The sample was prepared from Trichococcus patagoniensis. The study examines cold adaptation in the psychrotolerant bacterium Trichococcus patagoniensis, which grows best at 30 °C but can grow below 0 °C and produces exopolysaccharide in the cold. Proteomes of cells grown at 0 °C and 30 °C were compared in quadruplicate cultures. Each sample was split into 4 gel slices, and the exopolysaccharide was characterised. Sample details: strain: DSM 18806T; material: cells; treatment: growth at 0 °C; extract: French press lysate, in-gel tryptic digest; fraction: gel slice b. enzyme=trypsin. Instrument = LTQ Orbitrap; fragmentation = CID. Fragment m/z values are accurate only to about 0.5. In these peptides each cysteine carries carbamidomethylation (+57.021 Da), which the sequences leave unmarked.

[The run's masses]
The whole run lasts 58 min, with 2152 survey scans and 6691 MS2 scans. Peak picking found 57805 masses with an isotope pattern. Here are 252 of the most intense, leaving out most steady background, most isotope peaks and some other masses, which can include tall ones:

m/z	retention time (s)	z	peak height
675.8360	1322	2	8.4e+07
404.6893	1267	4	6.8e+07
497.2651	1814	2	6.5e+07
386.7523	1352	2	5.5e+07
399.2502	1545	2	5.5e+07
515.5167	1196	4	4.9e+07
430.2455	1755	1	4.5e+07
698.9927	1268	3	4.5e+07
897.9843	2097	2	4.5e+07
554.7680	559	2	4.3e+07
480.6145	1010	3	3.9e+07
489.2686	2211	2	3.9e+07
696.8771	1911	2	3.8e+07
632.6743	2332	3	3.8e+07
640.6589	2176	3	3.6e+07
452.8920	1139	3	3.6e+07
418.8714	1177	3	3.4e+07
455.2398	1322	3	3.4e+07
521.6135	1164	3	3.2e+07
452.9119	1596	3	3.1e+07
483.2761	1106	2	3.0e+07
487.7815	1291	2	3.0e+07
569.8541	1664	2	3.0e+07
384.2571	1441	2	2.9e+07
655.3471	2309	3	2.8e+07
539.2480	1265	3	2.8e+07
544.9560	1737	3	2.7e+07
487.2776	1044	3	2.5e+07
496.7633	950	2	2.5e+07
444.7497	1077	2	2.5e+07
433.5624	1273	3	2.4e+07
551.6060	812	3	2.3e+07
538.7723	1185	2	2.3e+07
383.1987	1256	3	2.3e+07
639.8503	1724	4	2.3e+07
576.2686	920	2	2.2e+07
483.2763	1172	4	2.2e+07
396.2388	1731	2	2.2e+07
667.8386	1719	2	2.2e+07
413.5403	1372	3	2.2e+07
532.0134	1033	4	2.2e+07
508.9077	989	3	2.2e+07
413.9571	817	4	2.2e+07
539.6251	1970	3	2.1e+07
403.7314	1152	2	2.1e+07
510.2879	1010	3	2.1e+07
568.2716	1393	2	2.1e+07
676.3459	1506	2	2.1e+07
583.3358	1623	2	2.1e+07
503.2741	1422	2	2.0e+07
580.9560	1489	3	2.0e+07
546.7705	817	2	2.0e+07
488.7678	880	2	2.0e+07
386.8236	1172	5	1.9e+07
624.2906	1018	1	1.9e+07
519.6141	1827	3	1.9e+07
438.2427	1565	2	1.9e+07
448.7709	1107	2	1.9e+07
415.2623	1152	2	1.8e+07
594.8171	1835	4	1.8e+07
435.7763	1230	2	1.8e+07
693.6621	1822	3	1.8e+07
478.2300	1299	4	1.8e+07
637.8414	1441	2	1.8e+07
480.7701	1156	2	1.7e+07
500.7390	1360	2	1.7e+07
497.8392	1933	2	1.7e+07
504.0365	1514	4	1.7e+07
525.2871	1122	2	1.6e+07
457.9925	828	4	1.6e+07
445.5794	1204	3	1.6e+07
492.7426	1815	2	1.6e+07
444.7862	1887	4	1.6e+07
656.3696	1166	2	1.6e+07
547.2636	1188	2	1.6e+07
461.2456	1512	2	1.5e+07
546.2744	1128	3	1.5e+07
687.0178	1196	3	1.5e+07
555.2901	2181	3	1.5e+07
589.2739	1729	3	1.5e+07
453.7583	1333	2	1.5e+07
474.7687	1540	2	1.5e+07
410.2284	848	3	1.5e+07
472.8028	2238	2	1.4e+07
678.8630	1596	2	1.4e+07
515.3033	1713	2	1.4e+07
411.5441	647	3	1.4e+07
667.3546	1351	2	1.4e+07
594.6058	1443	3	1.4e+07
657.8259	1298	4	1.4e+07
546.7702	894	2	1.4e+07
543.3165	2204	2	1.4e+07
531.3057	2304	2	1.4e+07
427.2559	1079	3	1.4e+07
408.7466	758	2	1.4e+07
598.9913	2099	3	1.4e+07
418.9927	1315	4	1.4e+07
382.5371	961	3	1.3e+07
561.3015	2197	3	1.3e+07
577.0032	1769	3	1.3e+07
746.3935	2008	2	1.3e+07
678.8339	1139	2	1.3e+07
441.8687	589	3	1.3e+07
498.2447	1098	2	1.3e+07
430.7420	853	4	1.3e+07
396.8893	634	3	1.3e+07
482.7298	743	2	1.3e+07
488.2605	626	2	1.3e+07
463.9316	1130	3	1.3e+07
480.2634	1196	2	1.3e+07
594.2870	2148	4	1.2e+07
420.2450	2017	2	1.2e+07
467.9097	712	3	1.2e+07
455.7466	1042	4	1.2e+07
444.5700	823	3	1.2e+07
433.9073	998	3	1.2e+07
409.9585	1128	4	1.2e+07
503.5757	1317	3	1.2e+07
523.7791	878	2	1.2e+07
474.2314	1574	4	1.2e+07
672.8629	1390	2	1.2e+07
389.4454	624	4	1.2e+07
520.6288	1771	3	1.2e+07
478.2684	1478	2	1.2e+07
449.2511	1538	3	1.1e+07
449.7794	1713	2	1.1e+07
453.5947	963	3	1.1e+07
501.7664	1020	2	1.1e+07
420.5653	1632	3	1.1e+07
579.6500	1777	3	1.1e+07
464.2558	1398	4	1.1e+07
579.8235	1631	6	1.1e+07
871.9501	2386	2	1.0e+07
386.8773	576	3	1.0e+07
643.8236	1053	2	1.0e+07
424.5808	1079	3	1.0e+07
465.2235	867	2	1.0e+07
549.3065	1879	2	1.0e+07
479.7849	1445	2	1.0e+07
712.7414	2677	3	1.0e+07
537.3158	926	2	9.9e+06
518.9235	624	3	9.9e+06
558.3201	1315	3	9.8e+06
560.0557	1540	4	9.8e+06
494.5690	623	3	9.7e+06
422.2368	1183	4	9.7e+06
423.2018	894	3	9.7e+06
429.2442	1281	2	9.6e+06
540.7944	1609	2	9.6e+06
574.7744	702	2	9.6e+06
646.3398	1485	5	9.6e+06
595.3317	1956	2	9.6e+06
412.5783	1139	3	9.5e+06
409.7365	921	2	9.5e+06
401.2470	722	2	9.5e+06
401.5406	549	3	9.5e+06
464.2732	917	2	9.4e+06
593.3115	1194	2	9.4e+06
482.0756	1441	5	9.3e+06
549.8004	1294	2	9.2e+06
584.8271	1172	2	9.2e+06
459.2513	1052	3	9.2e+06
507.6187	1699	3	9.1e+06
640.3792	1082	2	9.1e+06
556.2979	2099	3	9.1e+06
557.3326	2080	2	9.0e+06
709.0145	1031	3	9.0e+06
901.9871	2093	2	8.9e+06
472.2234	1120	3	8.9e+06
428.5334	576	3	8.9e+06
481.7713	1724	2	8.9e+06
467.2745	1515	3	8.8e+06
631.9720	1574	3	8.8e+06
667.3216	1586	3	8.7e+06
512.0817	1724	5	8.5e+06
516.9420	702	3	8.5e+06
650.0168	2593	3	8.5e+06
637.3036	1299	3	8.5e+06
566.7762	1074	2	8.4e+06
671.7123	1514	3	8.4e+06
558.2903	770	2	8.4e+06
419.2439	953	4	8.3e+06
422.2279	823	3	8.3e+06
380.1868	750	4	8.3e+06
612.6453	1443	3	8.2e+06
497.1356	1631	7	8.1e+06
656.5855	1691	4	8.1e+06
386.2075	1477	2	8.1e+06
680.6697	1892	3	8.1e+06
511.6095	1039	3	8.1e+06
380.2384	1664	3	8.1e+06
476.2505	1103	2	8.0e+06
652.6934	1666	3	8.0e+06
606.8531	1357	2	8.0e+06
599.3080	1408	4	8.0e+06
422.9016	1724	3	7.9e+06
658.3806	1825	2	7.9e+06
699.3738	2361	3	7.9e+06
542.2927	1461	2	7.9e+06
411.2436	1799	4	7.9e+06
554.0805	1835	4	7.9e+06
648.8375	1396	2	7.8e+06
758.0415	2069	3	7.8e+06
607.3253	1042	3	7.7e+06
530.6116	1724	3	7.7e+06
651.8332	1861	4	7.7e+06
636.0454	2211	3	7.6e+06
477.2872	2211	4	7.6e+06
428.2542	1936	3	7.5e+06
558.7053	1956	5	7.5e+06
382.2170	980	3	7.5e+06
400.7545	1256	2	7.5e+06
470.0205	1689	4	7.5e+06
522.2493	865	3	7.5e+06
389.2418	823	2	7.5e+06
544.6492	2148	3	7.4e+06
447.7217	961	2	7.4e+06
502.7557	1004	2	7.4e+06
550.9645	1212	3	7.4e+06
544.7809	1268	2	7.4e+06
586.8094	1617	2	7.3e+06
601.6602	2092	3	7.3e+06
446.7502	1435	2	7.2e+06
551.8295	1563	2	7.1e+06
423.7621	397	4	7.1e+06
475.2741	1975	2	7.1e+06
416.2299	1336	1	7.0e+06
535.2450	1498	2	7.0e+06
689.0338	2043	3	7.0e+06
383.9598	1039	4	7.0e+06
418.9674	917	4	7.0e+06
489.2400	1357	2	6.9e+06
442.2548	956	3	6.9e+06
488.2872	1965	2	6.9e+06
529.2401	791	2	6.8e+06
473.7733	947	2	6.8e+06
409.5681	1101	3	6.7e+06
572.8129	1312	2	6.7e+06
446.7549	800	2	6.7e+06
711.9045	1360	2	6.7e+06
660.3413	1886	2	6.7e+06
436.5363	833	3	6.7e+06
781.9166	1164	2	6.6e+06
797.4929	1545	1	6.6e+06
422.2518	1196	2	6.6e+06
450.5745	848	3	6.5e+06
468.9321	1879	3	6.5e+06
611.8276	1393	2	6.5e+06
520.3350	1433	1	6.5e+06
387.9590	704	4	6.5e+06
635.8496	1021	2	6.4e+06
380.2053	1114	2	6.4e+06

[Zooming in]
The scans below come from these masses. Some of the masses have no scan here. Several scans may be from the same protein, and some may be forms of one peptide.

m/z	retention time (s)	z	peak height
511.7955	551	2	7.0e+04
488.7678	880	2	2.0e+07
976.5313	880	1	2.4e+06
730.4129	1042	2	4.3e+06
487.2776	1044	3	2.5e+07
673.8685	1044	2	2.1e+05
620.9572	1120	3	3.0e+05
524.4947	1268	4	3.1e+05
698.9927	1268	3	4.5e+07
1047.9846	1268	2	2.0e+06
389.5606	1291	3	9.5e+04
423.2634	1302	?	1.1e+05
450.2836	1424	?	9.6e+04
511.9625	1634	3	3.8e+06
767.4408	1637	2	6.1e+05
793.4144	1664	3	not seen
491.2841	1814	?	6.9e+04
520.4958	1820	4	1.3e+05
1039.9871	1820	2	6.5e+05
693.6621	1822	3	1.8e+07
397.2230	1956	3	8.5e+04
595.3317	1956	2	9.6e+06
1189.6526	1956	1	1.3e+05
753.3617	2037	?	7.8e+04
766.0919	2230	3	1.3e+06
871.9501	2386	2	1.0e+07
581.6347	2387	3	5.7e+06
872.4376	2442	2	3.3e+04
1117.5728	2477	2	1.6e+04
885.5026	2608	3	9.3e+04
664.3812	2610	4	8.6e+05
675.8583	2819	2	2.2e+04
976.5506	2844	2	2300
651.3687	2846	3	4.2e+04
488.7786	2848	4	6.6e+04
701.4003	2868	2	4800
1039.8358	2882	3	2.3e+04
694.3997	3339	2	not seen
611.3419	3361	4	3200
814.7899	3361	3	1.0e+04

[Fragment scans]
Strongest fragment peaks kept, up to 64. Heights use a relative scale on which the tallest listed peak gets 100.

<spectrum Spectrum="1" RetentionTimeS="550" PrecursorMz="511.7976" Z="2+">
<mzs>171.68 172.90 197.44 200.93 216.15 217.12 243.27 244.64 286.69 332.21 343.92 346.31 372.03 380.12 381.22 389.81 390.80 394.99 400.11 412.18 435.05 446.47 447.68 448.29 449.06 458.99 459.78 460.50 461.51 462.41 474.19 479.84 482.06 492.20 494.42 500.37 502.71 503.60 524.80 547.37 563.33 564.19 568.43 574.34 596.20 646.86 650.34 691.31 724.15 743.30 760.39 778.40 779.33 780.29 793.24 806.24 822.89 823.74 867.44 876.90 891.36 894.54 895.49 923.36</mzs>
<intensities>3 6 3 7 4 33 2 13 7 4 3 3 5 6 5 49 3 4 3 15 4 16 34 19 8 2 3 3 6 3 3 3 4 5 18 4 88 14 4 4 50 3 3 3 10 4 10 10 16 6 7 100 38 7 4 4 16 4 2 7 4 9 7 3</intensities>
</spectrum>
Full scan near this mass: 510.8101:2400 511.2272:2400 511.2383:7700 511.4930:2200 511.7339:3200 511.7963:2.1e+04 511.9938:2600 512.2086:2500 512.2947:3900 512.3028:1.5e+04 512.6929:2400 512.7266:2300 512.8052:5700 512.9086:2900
Peptide call: MISKYRPK (confidence 0.99)
Marked peaks: a2 217.12, b3 332.21, y6++ 389.81, y3 400.11, y7++ 446.47, prec-H2O++ 502.71, y4 563.33, y4 isotope 564.19, y5 691.31, y6-H2O 760.39, y6 778.40, y7 891.36

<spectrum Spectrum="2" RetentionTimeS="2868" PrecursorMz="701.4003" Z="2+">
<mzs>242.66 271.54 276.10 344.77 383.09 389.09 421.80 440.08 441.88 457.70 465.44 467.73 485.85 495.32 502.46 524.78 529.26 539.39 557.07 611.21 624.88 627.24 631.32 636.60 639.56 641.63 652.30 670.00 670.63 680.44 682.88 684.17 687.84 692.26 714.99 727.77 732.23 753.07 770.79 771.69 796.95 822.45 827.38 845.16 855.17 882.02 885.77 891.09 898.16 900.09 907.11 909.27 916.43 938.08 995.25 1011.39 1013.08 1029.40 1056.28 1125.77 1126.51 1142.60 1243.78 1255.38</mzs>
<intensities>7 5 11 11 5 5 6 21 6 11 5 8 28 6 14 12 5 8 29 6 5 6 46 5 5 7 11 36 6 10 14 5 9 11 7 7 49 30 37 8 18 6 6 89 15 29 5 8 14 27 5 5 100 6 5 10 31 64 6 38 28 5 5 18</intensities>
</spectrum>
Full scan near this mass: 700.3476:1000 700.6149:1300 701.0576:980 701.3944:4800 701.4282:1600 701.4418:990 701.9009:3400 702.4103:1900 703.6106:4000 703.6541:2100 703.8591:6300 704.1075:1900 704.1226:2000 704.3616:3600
Peptide call: ASDVLAITEILEK (confidence 0.99)
Marked peaks: y2 276.10, a4 344.77, y3 389.09, b5 485.85, b6 557.07, y5 631.32, b7-H2O 652.30, b7 670.00, prec-H2O++ 692.26, y6 732.23, b8-H2O 753.07, y7-H2O 827.38, y7 845.16, b9 900.09, y8 916.43, b10-H2O 995.25, y9-H2O 1011.39, b10 1013.08, y9 1029.40, b11 1126.51, b12 1255.38

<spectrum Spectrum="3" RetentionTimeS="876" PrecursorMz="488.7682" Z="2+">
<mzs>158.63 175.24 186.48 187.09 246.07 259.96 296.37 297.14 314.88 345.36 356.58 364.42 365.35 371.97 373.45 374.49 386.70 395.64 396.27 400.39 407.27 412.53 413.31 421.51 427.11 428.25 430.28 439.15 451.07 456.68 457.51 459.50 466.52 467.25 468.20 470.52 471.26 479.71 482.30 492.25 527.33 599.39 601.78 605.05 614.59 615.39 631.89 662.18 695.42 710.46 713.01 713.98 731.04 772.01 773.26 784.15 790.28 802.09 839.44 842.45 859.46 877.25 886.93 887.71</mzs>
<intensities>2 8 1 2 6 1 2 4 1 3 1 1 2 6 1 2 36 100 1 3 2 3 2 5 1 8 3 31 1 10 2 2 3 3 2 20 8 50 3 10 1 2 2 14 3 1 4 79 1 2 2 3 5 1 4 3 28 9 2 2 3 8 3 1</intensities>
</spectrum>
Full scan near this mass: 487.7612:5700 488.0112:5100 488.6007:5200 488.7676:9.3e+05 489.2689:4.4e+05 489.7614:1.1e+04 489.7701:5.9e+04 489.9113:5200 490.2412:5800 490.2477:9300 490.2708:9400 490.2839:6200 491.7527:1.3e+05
Peptide call: VSQGLM(ox)VAR (confidence 0.99)
Marked peaks: y1 175.24, y2 246.07, b3-H2O 297.14, b4 371.97, y7++ 395.64, y8++ 439.15, prec-H2O++ 479.71, y4 492.25, y5 605.05, y6 662.18, b7 731.04, y7-NH3 773.26, b8-H2O 784.15, y7 790.28, b8 802.09, y8 877.25

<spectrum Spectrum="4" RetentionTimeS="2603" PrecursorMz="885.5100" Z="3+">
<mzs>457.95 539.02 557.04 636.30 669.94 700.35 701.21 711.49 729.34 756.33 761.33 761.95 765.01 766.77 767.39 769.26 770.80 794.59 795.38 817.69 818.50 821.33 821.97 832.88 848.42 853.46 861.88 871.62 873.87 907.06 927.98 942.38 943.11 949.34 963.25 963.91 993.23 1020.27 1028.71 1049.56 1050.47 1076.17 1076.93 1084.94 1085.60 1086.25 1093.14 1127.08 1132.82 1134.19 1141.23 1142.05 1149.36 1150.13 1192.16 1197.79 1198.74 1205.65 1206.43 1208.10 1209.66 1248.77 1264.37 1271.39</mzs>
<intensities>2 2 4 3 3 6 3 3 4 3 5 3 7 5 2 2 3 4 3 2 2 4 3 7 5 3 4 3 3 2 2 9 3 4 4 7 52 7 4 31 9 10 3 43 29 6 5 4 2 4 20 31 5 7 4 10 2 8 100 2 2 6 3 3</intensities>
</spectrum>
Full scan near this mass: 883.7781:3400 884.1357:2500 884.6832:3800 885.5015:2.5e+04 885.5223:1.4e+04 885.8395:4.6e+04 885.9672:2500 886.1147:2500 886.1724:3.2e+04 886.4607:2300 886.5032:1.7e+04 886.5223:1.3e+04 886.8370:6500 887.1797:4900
Peptide call: ASDVLAITEILEKHNATHIQIIPK (confidence 0.99)
Marked peaks: y6 711.49, y13++ 765.01, y7 848.42, y16++ 942.38, y17++ 993.23, y18++ 1049.56, y19-H2O++ 1076.17, y19++ 1084.94, b20++ 1093.14, y20++ 1142.05, b22++ 1206.43, y22++ 1248.77

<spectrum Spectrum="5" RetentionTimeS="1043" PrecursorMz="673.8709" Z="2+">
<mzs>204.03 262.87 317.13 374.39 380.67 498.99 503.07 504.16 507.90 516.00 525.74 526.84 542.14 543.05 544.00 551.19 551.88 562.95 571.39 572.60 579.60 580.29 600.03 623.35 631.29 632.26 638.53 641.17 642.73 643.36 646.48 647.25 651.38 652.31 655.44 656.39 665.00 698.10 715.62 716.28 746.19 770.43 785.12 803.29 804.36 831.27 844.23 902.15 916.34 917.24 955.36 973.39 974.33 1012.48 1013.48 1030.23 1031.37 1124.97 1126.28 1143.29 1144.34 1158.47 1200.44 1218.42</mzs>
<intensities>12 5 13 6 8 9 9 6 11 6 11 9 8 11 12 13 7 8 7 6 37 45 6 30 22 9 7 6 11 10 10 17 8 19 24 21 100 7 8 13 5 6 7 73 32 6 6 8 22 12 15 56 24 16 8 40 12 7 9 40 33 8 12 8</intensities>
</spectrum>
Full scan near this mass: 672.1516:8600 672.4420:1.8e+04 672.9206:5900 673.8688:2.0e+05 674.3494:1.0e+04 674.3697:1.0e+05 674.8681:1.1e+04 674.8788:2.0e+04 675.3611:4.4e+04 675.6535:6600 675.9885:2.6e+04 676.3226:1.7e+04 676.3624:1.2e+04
Peptide call: TSGQGIGDKSVIGK (confidence 0.99)
Marked peaks: y2 204.03, y3 317.13, y5 503.07, a6 516.00, b6 544.00, y11++ 551.19, y12++ 580.29, y13++ 623.35, y6 631.29, y6 isotope 632.26, prec-H2O++ 665.00, b8-H2O 698.10, b8 716.28, y7 746.19, y8-H2O 785.12, y8 803.29, y8 isotope 804.36, b9 844.23, y9 916.34, y9 isotope 917.24, y10-H2O 955.36, y10 973.39, y10 isotope 974.33, b11-H2O 1012.48, b11-H2O isotope 1013.48, b11 1030.23, b11 isotope 1031.37, b12-NH3 1126.28, b12 1143.29, b12 isotope 1144.34, y12 1158.47, b13 1200.44

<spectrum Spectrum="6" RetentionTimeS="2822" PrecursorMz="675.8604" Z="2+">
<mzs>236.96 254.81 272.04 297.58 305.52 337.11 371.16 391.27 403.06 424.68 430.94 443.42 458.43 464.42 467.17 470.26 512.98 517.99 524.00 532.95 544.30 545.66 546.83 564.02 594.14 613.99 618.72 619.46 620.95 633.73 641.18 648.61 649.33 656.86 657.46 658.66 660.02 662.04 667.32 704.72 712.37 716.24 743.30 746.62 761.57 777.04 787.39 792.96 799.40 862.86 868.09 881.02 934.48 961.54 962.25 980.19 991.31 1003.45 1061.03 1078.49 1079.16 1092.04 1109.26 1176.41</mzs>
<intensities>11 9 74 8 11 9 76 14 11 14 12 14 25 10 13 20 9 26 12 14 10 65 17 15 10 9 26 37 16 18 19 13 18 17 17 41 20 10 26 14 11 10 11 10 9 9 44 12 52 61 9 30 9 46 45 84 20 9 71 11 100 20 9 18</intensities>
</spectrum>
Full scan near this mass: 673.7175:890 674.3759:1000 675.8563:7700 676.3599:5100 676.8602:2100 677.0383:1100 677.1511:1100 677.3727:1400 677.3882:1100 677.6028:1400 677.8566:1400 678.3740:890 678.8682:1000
Peptide call: EETGFLGFVVPR (confidence 0.99)
Marked peaks: y2 272.04, y3 371.16, y4 470.26, b5 564.02, b7-H2O 716.24, y7 787.39, y8 934.48, b9-H2O 962.25, b9 980.19, y9 991.31, b10 1079.16, b11 1176.41

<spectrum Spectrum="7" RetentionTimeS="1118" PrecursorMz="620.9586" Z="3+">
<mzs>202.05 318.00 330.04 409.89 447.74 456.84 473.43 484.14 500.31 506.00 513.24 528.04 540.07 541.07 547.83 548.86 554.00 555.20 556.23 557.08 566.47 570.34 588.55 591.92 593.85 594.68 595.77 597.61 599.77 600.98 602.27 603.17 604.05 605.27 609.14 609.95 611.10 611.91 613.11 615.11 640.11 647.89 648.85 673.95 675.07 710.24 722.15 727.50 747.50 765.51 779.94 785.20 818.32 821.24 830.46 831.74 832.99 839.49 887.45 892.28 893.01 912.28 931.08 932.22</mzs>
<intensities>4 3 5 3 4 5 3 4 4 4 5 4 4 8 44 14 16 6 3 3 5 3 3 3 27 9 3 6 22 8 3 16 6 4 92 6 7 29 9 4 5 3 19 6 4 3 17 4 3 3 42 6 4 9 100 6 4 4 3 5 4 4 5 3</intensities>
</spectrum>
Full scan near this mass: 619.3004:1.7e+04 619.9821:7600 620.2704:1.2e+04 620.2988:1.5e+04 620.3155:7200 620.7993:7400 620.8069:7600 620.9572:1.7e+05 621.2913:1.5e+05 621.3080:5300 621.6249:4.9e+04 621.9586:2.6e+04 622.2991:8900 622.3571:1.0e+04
Peptide call: SNTDM(ox)AEAIGQSVGHTAR (confidence 0.99)
Marked peaks: b2 202.05, y9++ 456.84, y4 484.14, y10++ 513.24, y5 541.07, y16+++ 554.00, y13++ 648.85, y14++ 722.15, y7 727.50, y15++ 779.94, b8-H2O 818.32, y16++ 830.46, y17++ 887.45

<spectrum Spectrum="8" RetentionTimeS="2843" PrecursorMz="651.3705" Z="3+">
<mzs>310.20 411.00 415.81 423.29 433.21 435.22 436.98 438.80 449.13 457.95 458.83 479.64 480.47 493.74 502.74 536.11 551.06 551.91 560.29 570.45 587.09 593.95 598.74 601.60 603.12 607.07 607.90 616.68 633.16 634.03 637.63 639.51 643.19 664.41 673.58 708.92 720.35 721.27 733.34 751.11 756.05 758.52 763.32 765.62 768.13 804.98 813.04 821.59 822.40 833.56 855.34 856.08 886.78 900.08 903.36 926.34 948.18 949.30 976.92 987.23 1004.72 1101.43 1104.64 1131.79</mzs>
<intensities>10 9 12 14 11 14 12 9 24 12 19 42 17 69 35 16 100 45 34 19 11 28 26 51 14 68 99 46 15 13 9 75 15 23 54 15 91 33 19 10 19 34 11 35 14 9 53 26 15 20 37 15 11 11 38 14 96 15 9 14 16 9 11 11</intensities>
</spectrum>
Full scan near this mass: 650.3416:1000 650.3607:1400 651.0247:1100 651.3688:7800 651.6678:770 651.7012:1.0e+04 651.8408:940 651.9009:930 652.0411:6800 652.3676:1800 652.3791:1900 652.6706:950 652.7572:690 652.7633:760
Peptide call: EIGHKDAPGVDILAILYK (confidence 0.99)
Marked peaks: b4 436.98, b10-H2O++ 493.74, b10++ 502.74, y4 536.11, b11++ 560.29, y11++ 601.60, y5 607.07, b12++ 616.68, b13++ 673.58, b14++ 708.92, y6 720.35, y6 isotope 721.27, b7 751.11, y14++ 758.52, b15++ 765.62, b16++ 821.59, y16++ 855.34, b17++ 903.36, y8 948.18, y8 isotope 949.30

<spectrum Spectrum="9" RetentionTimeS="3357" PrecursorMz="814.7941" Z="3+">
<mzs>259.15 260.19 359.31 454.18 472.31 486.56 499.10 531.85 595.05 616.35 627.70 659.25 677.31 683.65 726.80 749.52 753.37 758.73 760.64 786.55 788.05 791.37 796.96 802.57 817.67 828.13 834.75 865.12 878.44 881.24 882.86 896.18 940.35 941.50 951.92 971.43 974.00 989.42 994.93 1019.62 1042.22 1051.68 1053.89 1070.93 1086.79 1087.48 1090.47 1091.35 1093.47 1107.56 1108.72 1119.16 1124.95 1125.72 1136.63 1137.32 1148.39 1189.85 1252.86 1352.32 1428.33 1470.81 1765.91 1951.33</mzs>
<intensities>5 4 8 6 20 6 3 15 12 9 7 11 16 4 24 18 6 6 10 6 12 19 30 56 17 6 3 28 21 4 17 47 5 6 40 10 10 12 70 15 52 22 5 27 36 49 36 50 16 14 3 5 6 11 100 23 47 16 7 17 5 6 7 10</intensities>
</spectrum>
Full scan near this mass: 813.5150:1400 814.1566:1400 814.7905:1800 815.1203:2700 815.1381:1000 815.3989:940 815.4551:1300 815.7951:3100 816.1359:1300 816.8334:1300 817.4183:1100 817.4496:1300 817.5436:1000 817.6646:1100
Peptide call: AVVALSAEEAIAKVTEDCILVLK (confidence 0.99)
Marked peaks: y3 359.31, b5 454.18, y4 472.31, b13++ 627.70, y11++ 659.25, b14++ 677.31, y22+++ 791.37, b10 941.50, y17++ 951.92, y8-H2O 971.43, y8 989.42, y18++ 994.93, b20++ 1042.22, y19++ 1051.68, y20++ 1087.48, y9 1090.47, b12-H2O 1107.56, b12-H2O isotope 1108.72, b12 1125.72, y21++ 1136.63, b22++ 1148.39, y10 1189.85

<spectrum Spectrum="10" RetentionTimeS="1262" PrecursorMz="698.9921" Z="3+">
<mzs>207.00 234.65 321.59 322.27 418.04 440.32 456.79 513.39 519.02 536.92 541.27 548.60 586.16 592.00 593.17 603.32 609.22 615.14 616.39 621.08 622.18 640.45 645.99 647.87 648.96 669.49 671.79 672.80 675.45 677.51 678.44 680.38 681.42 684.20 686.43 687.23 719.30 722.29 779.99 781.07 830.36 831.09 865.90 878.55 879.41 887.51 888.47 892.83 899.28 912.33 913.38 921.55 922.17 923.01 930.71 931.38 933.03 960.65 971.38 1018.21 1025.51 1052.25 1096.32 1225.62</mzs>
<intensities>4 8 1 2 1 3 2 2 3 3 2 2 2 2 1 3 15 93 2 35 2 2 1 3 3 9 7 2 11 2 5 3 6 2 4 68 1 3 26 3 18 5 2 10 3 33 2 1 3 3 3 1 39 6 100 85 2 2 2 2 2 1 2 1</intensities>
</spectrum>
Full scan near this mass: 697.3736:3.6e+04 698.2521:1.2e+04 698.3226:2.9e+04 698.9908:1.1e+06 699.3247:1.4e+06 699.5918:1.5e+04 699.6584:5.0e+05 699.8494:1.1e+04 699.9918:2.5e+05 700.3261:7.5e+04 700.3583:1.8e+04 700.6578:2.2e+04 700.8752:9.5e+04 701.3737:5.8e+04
Relative to scan 7, this peptide measures about 234.10 Da heavier. Shared peaks include that scan's y5, y10++, y13++, y14++, y15++, y16++ and y17++.
Peptide call: AYSNTDM(ox)AEAIGQSVGHTAR (confidence 0.99)
Marked peaks: a2 207.00, b3 322.27, y10++ 513.39, y5 541.27, y18-H2O+++ 615.14, b12++ or y18+++ 621.08, y6 640.45, y13++ 648.96, y19-H2O+++ 669.49, y19+++ 675.45, y14++ 722.29, y15++ 779.99, y16++ 830.36, b17-H2O++ 865.90, y17-H2O++ 878.55, y17++ 887.51, y9 912.33, y18-H2O++ 922.17, y18++ 930.71, a9 971.38, y10 1025.51, y12 1225.62

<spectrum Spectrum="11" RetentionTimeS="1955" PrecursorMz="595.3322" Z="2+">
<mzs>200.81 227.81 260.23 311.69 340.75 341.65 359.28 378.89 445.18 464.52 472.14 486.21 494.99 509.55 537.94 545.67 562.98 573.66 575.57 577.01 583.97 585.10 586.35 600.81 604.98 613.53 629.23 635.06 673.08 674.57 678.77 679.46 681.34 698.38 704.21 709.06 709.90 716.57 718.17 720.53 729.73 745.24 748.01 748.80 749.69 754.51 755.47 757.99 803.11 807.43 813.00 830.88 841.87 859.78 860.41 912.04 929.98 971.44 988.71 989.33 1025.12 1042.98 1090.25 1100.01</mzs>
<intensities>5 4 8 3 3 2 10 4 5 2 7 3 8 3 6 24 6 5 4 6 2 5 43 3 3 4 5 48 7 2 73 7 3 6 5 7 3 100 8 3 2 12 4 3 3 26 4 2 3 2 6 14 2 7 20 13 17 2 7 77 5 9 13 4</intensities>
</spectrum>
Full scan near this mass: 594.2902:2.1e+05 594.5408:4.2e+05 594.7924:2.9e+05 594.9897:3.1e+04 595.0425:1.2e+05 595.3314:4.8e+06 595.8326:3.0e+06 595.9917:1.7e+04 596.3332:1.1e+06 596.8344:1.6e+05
Against scan 9, the neutral mass is about 1252.71 Da lighter. Shared peaks include that scan's y3, y4, y8 and y9.
Peptide call: VTEDCILVLK (confidence 0.99)
Marked peaks: b2 200.81, y3 359.28, b4 445.18, y4 472.14, y8++ 494.99, y9++ 545.67, prec-H2O++ 586.35, b5 604.98, b6 718.17, y6 745.24, y7 860.41, b8 929.98, y8-H2O 971.44, y8 989.33, y9 1090.25

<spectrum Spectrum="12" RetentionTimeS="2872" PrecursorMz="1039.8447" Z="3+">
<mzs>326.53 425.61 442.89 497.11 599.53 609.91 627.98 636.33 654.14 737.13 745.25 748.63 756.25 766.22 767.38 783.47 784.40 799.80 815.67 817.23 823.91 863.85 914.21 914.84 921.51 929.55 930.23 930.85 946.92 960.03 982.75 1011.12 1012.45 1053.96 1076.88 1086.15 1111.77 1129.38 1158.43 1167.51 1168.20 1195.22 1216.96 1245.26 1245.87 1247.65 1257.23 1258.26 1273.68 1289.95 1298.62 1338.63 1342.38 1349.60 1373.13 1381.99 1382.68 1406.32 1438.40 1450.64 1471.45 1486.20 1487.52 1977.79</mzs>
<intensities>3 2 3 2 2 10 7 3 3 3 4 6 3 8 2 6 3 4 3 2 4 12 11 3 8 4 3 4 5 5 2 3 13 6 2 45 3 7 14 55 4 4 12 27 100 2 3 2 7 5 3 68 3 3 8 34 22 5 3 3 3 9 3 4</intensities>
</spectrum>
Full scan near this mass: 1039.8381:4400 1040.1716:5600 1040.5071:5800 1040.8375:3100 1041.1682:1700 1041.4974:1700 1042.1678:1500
Peptide call: GLALSWGVYPFVTEKPDSTDEM(ox)M(ox)ELAAK (confidence 0.90)
Marked peaks: y16+++ 609.91, y15++ 863.85, y16++ 914.21, b9-H2O 929.55, y19++ 1086.15, y20-H2O++ 1158.43, y20++ 1167.51, y21++ 1216.96, y22++ 1245.87, y23++ 1338.63, b24-H2O++ 1349.60, y24-H2O++ 1373.13, y24++ 1381.99, b25-H2O++ 1406.32, b26++ 1450.64, b27++ 1486.20

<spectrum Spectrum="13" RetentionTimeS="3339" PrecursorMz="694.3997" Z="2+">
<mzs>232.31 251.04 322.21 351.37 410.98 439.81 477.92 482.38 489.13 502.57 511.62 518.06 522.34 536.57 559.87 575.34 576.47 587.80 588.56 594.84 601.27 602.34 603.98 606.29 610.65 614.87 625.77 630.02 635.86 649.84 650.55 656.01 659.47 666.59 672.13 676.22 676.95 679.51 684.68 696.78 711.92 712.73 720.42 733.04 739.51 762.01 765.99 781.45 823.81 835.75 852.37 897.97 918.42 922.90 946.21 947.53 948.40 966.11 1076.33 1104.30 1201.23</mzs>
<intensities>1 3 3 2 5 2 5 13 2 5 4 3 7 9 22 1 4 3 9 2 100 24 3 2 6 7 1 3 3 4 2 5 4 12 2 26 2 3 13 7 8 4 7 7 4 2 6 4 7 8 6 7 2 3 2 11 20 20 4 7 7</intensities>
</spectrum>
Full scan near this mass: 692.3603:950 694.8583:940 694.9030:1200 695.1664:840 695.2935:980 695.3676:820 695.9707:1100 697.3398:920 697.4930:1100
Compared with scan 8, the neutral mass is about 564.30 Da lighter. Shared peaks include that scan's y6, y8 and y11++.
Peptide call: DAPGVDILAILYK (confidence 0.98)
Marked peaks: y11++ 601.27, y6 720.42, b8 781.45, b9 852.37, b10-H2O 947.53, y8 948.40

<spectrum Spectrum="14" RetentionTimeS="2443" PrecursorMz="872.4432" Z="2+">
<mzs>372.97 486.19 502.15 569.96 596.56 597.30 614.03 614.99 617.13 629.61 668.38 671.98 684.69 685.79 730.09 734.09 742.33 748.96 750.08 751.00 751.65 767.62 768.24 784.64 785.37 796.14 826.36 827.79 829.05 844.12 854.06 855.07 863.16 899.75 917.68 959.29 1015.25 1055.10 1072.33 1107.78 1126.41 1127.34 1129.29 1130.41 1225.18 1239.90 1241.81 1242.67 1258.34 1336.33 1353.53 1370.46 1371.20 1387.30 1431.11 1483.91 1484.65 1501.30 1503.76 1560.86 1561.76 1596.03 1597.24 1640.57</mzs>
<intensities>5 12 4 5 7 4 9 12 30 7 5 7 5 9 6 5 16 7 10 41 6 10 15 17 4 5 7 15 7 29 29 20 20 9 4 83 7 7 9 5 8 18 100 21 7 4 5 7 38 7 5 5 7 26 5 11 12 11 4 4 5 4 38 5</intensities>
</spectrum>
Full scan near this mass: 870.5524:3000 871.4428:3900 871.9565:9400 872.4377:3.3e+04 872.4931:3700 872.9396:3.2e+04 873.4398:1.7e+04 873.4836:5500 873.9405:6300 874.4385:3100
Peptide call: IENQ(deam)EGLDNIDEILK (confidence 0.60) / IEN(deam)QEGLDNIDEILK (confidence 0.25) / IENQEGLDNIDEILK picked at isotope +1 (confidence 0.05)
Marked peaks, taking the likeliest candidate: y3 372.97, b4 486.19, y4 502.15, b5 614.99, y5 617.13, y11++ 629.61, b6 671.98, y6 730.09, y13-H2O++ 742.33, y13++ 751.00, b7-NH3 768.24, y7-H2O 826.36, y7 844.12, prec-H2O++ 863.16, y8 959.29, y9 1072.33, b10 1127.34, y10 1129.29, y10 isotope 1130.41, b11-NH3 1225.18, y11 1258.34, b12-H2O 1353.53, y12-NH3 1370.46, b12 1371.20, y12 1387.30, b13 or y13-NH3 1484.65, y13 1501.30

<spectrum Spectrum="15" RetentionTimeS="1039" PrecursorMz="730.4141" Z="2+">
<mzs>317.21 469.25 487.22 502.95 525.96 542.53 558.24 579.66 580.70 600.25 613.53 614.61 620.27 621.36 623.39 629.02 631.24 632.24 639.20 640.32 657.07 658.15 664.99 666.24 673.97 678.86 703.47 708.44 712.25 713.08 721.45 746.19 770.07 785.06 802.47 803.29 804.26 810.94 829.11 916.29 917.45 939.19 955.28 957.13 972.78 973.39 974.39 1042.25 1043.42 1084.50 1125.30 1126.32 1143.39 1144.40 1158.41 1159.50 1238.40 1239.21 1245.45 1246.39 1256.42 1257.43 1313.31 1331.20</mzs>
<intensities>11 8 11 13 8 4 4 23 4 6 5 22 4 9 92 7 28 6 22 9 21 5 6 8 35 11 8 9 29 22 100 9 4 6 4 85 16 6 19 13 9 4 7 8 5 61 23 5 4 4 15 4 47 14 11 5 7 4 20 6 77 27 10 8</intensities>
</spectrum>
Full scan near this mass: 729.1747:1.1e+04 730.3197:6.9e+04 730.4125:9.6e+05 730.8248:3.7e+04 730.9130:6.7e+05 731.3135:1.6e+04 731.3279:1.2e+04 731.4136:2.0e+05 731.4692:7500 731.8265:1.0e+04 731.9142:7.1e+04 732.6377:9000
Compared with scan 5, this peptide measures about 113.09 Da heavier. The two peak together, so the shorter may have broken off the longer in the ion source. Recurring here: scan 5's y6, y7, y8, y9, y10, y12 and y13++. Moved by the same mass: scan 5's b6 to 657.07 (b7 here), b8 to 829.11 (b9 here), b11 to 1143.39 (b12 here), b12 to 1256.42 (b13 here).
Peptide call: LTSGQGIGDKSVIGK (confidence 0.99)
Marked peaks: y10++ or b5 487.22, b6-H2O 525.96, y12++ 579.66, y13++ 623.39, y6 631.24, y6 isotope 632.24, b7-H2O 639.20, b7-H2O isotope 640.32, b7 657.07, b7 isotope 658.15, y14++ 673.97, prec-H2O++ 721.45, y7 746.19, y8 803.29, y8 isotope 804.26, b9 829.11, y9 916.29, y9 isotope 917.45, b10-H2O 939.19, y10-H2O 955.28, y10 973.39, y10 isotope 974.39, y11-NH3 1084.50, b12-H2O 1125.30, b12 1143.39, b12 isotope 1144.40, y12 1158.41, y12 isotope 1159.50, b13-H2O 1238.40, b13-H2O isotope 1239.21, y13 1245.45, y13 isotope 1246.39, b13 1256.42, b13 isotope 1257.43

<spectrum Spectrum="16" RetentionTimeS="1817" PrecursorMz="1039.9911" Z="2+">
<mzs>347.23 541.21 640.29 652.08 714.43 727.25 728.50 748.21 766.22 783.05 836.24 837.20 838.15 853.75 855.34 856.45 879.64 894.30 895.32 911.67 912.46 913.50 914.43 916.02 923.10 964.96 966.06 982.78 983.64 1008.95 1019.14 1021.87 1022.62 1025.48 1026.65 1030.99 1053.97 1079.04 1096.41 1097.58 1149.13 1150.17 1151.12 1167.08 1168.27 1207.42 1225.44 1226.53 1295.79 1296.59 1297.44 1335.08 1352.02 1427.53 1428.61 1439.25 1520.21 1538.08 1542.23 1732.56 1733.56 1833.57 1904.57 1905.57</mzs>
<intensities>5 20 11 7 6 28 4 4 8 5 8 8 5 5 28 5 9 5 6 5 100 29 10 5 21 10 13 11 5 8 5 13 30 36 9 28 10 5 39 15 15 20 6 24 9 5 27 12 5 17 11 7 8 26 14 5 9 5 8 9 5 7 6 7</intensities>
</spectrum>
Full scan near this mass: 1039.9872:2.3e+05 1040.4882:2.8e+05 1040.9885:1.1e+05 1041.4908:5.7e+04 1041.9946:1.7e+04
Relative to scan 10, the neutral mass is about 15.99 Da lighter. Shared peaks include that scan's y5, y6, y9, y10 and y12. Shifted by that mass, divided by the ion's charge: that scan's y14++ to 714.43, y17++ to 879.64, y18++ to 923.10.
Peptide call: AYSNTDMAEAIGQSVGHTAR (confidence 0.99)
Marked peaks: y3 347.23, y5 541.21, y6 640.29, b6 652.08, y14++ 714.43, y7 727.25, b7-NH3 766.22, b7 783.05, b8-H2O 836.24, y8 855.34, y8 isotope 856.45, y17++ 879.64, y9-H2O 894.30, y9-NH3 895.32, y9 912.46, y9 isotope 913.50, y18++ 923.10, y10 1025.48, y10 isotope 1026.65, prec-H2O++ 1030.99, y11 1096.41, y11 isotope 1097.58, y12 1225.44, y12 isotope 1226.53, y13 1296.59, y13 isotope 1297.44, y14 1427.53, y14 isotope 1428.61, b17 1732.56, b17 isotope 1733.56, b18 1833.57

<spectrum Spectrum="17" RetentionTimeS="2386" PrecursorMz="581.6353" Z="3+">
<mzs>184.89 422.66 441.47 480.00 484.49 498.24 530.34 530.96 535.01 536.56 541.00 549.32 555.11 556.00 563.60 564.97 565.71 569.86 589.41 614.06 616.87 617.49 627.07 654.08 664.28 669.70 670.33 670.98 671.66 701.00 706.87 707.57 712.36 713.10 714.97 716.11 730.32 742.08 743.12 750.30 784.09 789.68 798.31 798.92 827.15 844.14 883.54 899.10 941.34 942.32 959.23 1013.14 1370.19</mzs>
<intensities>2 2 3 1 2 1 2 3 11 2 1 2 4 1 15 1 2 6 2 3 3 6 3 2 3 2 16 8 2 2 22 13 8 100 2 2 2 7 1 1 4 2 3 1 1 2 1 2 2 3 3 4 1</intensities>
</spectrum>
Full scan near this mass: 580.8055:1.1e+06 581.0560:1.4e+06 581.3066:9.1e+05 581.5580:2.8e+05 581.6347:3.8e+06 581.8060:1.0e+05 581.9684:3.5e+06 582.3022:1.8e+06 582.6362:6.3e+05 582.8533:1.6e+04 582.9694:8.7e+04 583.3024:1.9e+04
Peptide call: IENQEGLDNIDEILK (confidence 0.99)
Marked peaks: y7++ 422.66, y9++ 536.56, b10++ 563.60, b5 614.06, b6 670.98, y6-H2O 712.36, y6-NH3 713.10, b7 784.09, b14-H2O++ 789.68, y8 959.23, b9 1013.14

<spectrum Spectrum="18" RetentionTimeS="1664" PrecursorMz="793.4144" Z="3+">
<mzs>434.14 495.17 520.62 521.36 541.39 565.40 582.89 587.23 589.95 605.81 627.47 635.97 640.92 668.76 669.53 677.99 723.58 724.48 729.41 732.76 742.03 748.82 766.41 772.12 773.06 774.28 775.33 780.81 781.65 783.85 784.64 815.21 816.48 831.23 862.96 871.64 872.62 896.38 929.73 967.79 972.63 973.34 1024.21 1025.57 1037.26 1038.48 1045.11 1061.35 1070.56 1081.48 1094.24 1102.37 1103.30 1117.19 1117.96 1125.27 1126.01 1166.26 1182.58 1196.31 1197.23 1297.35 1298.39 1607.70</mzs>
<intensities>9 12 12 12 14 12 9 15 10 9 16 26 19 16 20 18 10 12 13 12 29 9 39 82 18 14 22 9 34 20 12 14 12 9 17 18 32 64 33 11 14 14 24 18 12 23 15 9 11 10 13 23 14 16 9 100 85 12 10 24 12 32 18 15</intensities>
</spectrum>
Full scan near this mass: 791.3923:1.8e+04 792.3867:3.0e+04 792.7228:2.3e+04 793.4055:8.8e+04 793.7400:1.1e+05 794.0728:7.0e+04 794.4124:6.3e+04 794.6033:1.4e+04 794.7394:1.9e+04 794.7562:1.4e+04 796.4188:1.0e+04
Peptide call: KCNALGKPVITATQM(ox)LDSMQR (confidence 0.99)
Marked peaks: y3 434.14, b10++ 541.39, b5 587.23, b12++ 627.47, y5 635.97, b13-H2O++ 668.76, b13++ 677.99, b14-H2O++ 732.76, b14++ 742.03, b7 772.12, b7 isotope 773.06, b15++ 815.21, b16-H2O++ 862.96, b16++ 871.64, y16++ 896.38, b17++ 929.73, b18++ 973.34, y8 1024.21, b19++ 1038.48, b10 1081.48, b20++ 1102.37, y9 1125.27, y20++ 1126.01, b11 1182.58, y10 1196.31, y10 isotope 1197.23, y11 1297.35, y11 isotope 1298.39

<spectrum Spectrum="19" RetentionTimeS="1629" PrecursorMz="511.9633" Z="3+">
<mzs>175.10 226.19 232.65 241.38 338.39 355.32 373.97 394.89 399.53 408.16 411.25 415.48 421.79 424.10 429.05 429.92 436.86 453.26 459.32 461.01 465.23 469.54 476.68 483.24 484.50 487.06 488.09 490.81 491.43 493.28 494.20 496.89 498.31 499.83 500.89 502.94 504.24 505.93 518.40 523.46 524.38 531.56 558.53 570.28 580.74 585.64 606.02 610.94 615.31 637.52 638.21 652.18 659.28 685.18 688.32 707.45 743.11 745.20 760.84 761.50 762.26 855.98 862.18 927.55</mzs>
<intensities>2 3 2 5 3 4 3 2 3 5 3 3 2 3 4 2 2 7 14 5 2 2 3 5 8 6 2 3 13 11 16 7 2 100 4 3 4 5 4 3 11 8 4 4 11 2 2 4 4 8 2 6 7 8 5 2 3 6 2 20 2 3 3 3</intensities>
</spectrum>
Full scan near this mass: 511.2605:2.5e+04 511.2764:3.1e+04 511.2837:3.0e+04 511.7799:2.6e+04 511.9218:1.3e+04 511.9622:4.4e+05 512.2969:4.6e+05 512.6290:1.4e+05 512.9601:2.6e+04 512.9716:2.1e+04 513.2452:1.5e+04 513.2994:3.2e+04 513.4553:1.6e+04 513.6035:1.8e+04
Peptide call: GTTNLM(ox)KIQLIGTK (confidence 0.99)
Marked peaks: b4 373.97, y12+++ 459.32, b9-H2O++ or y13+++ 493.28, y9++ 524.38, y10++ 580.74, y11++ 637.52, y6 659.28, y12++ 688.32

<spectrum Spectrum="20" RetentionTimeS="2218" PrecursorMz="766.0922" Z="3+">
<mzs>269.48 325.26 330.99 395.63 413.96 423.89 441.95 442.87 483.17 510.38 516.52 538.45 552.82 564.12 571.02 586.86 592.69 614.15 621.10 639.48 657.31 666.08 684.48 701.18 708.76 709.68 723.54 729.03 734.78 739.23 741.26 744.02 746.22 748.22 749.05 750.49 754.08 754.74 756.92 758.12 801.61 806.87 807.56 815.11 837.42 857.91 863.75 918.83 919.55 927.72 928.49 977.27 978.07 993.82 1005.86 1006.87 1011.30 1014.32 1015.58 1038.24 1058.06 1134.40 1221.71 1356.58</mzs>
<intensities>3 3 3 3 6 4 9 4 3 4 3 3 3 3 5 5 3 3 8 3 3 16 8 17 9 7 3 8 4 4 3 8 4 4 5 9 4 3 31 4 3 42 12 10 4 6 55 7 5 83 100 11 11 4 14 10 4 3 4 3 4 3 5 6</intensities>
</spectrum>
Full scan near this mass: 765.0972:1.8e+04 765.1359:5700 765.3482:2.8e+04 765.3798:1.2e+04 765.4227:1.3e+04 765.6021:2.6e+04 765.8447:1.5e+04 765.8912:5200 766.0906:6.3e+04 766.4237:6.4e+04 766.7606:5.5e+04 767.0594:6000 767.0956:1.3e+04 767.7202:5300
Peptide call: GDLGVEIPTEEVPIAQKM(ox)LIK (confidence 0.90)
Marked peaks: b9++ or b5 441.95, b7 684.48, y19+++ 708.76, y14++ 806.87, y15++ 863.75, y16++ 928.49, y17++ 977.27, y18++ 1005.86

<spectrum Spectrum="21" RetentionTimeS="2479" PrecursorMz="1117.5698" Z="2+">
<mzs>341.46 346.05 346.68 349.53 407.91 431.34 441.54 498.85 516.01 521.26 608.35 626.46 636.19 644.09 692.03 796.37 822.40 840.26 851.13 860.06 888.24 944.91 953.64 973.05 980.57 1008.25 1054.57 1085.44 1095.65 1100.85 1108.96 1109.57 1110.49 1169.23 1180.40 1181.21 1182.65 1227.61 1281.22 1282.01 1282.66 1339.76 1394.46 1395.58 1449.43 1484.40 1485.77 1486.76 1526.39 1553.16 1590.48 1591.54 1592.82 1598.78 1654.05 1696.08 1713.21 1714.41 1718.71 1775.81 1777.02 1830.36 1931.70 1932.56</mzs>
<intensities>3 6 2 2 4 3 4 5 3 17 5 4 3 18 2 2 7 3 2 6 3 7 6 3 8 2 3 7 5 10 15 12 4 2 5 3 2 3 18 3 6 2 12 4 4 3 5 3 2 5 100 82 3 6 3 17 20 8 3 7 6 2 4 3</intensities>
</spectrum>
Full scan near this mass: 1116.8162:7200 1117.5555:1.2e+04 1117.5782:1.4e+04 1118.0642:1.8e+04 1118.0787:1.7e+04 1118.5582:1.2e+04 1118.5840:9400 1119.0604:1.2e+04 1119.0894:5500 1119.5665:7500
Peptide call: CNALGKPVITATQMLDSMQR (confidence 0.99)
Marked peaks: b3 346.05, b5 516.01, y4 521.26, y5 636.19, b6 644.09, b8-H2O 822.40, b8 840.26, y15++ 860.06, y17++ 944.91, y18++ 980.57, y8 1008.25, b10 1054.57, y9 1109.57, y9 isotope 1110.49, y10 1180.40, y10 isotope 1181.21, y11 1281.22, y12 1394.46, y12 isotope 1395.58, b14 1485.77, b14 isotope 1486.76, y14 1590.48, y14 isotope 1591.54, b15 1598.78, y15 1718.71, y16 1775.81, b18 1931.70, b18 isotope 1932.56

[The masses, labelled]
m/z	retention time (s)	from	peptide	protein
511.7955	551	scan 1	MISKYRPK	Pyruvate kinase (A0A2T5ILI6)
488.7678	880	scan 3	VSQGLM(ox)VAR	Pyruvate kinase (A0A2T5ILI6)
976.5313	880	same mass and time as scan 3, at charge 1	VSQGLM(ox)VAR	Pyruvate kinase (A0A2T5ILI6)
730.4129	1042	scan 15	LTSGQGIGDKSVIGK	Pyruvate kinase (A0A2T5ILI6)
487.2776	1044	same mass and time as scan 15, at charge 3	LTSGQGIGDKSVIGK	Pyruvate kinase (A0A2T5ILI6)
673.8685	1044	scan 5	TSGQGIGDKSVIGK	Pyruvate kinase (A0A2T5ILI6)
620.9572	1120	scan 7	SNTDM(ox)AEAIGQSVGHTAR	Pyruvate kinase (A0A2T5ILI6)
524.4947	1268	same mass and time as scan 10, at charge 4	AYSNTDM(ox)AEAIGQSVGHTAR	Pyruvate kinase (A0A2T5ILI6)
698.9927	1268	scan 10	AYSNTDM(ox)AEAIGQSVGHTAR	Pyruvate kinase (A0A2T5ILI6)
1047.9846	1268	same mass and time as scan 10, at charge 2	AYSNTDM(ox)AEAIGQSVGHTAR	Pyruvate kinase (A0A2T5ILI6)
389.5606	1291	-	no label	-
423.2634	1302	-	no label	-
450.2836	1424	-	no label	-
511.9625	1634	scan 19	GTTNLM(ox)KIQLIGTK	Pyruvate kinase (A0A2T5ILI6)
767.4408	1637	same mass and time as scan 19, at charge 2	GTTNLM(ox)KIQLIGTK	Pyruvate kinase (A0A2T5ILI6)
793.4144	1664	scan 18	KCNALGKPVITATQM(ox)LDSMQR	Pyruvate kinase (A0A2T5ILI6)
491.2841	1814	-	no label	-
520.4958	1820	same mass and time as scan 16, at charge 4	AYSNTDMAEAIGQSVGHTAR	Pyruvate kinase (A0A2T5ILI6)
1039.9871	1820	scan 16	AYSNTDMAEAIGQSVGHTAR	Pyruvate kinase (A0A2T5ILI6)
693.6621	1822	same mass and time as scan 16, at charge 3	AYSNTDMAEAIGQSVGHTAR	Pyruvate kinase (A0A2T5ILI6)
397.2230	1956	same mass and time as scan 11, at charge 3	VTEDCILVLK	Pyruvate kinase (A0A2T5ILI6)
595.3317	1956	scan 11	VTEDCILVLK	Pyruvate kinase (A0A2T5ILI6)
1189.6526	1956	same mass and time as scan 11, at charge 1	VTEDCILVLK	Pyruvate kinase (A0A2T5ILI6)
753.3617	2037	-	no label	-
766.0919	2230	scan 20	GDLGVEIPTEEVPIAQKM(ox)LIK	Pyruvate kinase (A0A2T5ILI6)
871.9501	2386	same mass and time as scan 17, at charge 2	IENQEGLDNIDEILK	Pyruvate kinase (A0A2T5ILI6)
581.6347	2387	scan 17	IENQEGLDNIDEILK	Pyruvate kinase (A0A2T5ILI6)
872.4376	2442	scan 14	IENQ(deam)EGLDNIDEILK (modification uncertain)	Pyruvate kinase (A0A2T5ILI6)
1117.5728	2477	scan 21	CNALGKPVITATQMLDSMQR	Pyruvate kinase (A0A2T5ILI6)
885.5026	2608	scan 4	ASDVLAITEILEKHNATHIQIIPK	Pyruvate kinase (A0A2T5ILI6)
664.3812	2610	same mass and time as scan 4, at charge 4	ASDVLAITEILEKHNATHIQIIPK	Pyruvate kinase (A0A2T5ILI6)
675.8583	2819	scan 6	EETGFLGFVVPR	rnr
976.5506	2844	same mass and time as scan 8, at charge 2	EIGHKDAPGVDILAILYK	rnr
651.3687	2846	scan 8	EIGHKDAPGVDILAILYK	rnr
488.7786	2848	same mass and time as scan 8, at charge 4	EIGHKDAPGVDILAILYK	rnr
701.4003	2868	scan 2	ASDVLAITEILEK	Pyruvate kinase (A0A2T5ILI6)
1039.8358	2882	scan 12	GLALSWGVYPFVTEKPDSTDEM(ox)M(ox)ELAAK	Pyruvate kinase (A0A2T5ILI6)
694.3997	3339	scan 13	DAPGVDILAILYK	rnr
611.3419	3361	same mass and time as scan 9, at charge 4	AVVALSAEEAIAKVTEDCILVLK	Pyruvate kinase (A0A2T5ILI6)
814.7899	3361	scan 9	AVVALSAEEAIAKVTEDCILVLK	Pyruvate kinase (A0A2T5ILI6)

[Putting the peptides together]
- Scans 1, 2, 3, 4, 5, 7, 9, 10, 11, 12, 14, 15, 16, 17, 18, 19, 20 and 21: 16 peptides of Pyruvate kinase (C8U37_10753, A0A2T5ILI6). These scans cover residues 197-286, 349-368, 387-394, 409-436 and 462-513 of its 585 residues.
- Scans 6, 8 and 13: 3 peptides of Ribonuclease R (rnr, A0A2T5IN73). These scans cover residues 156-167 and 214-231 of its 788 residues.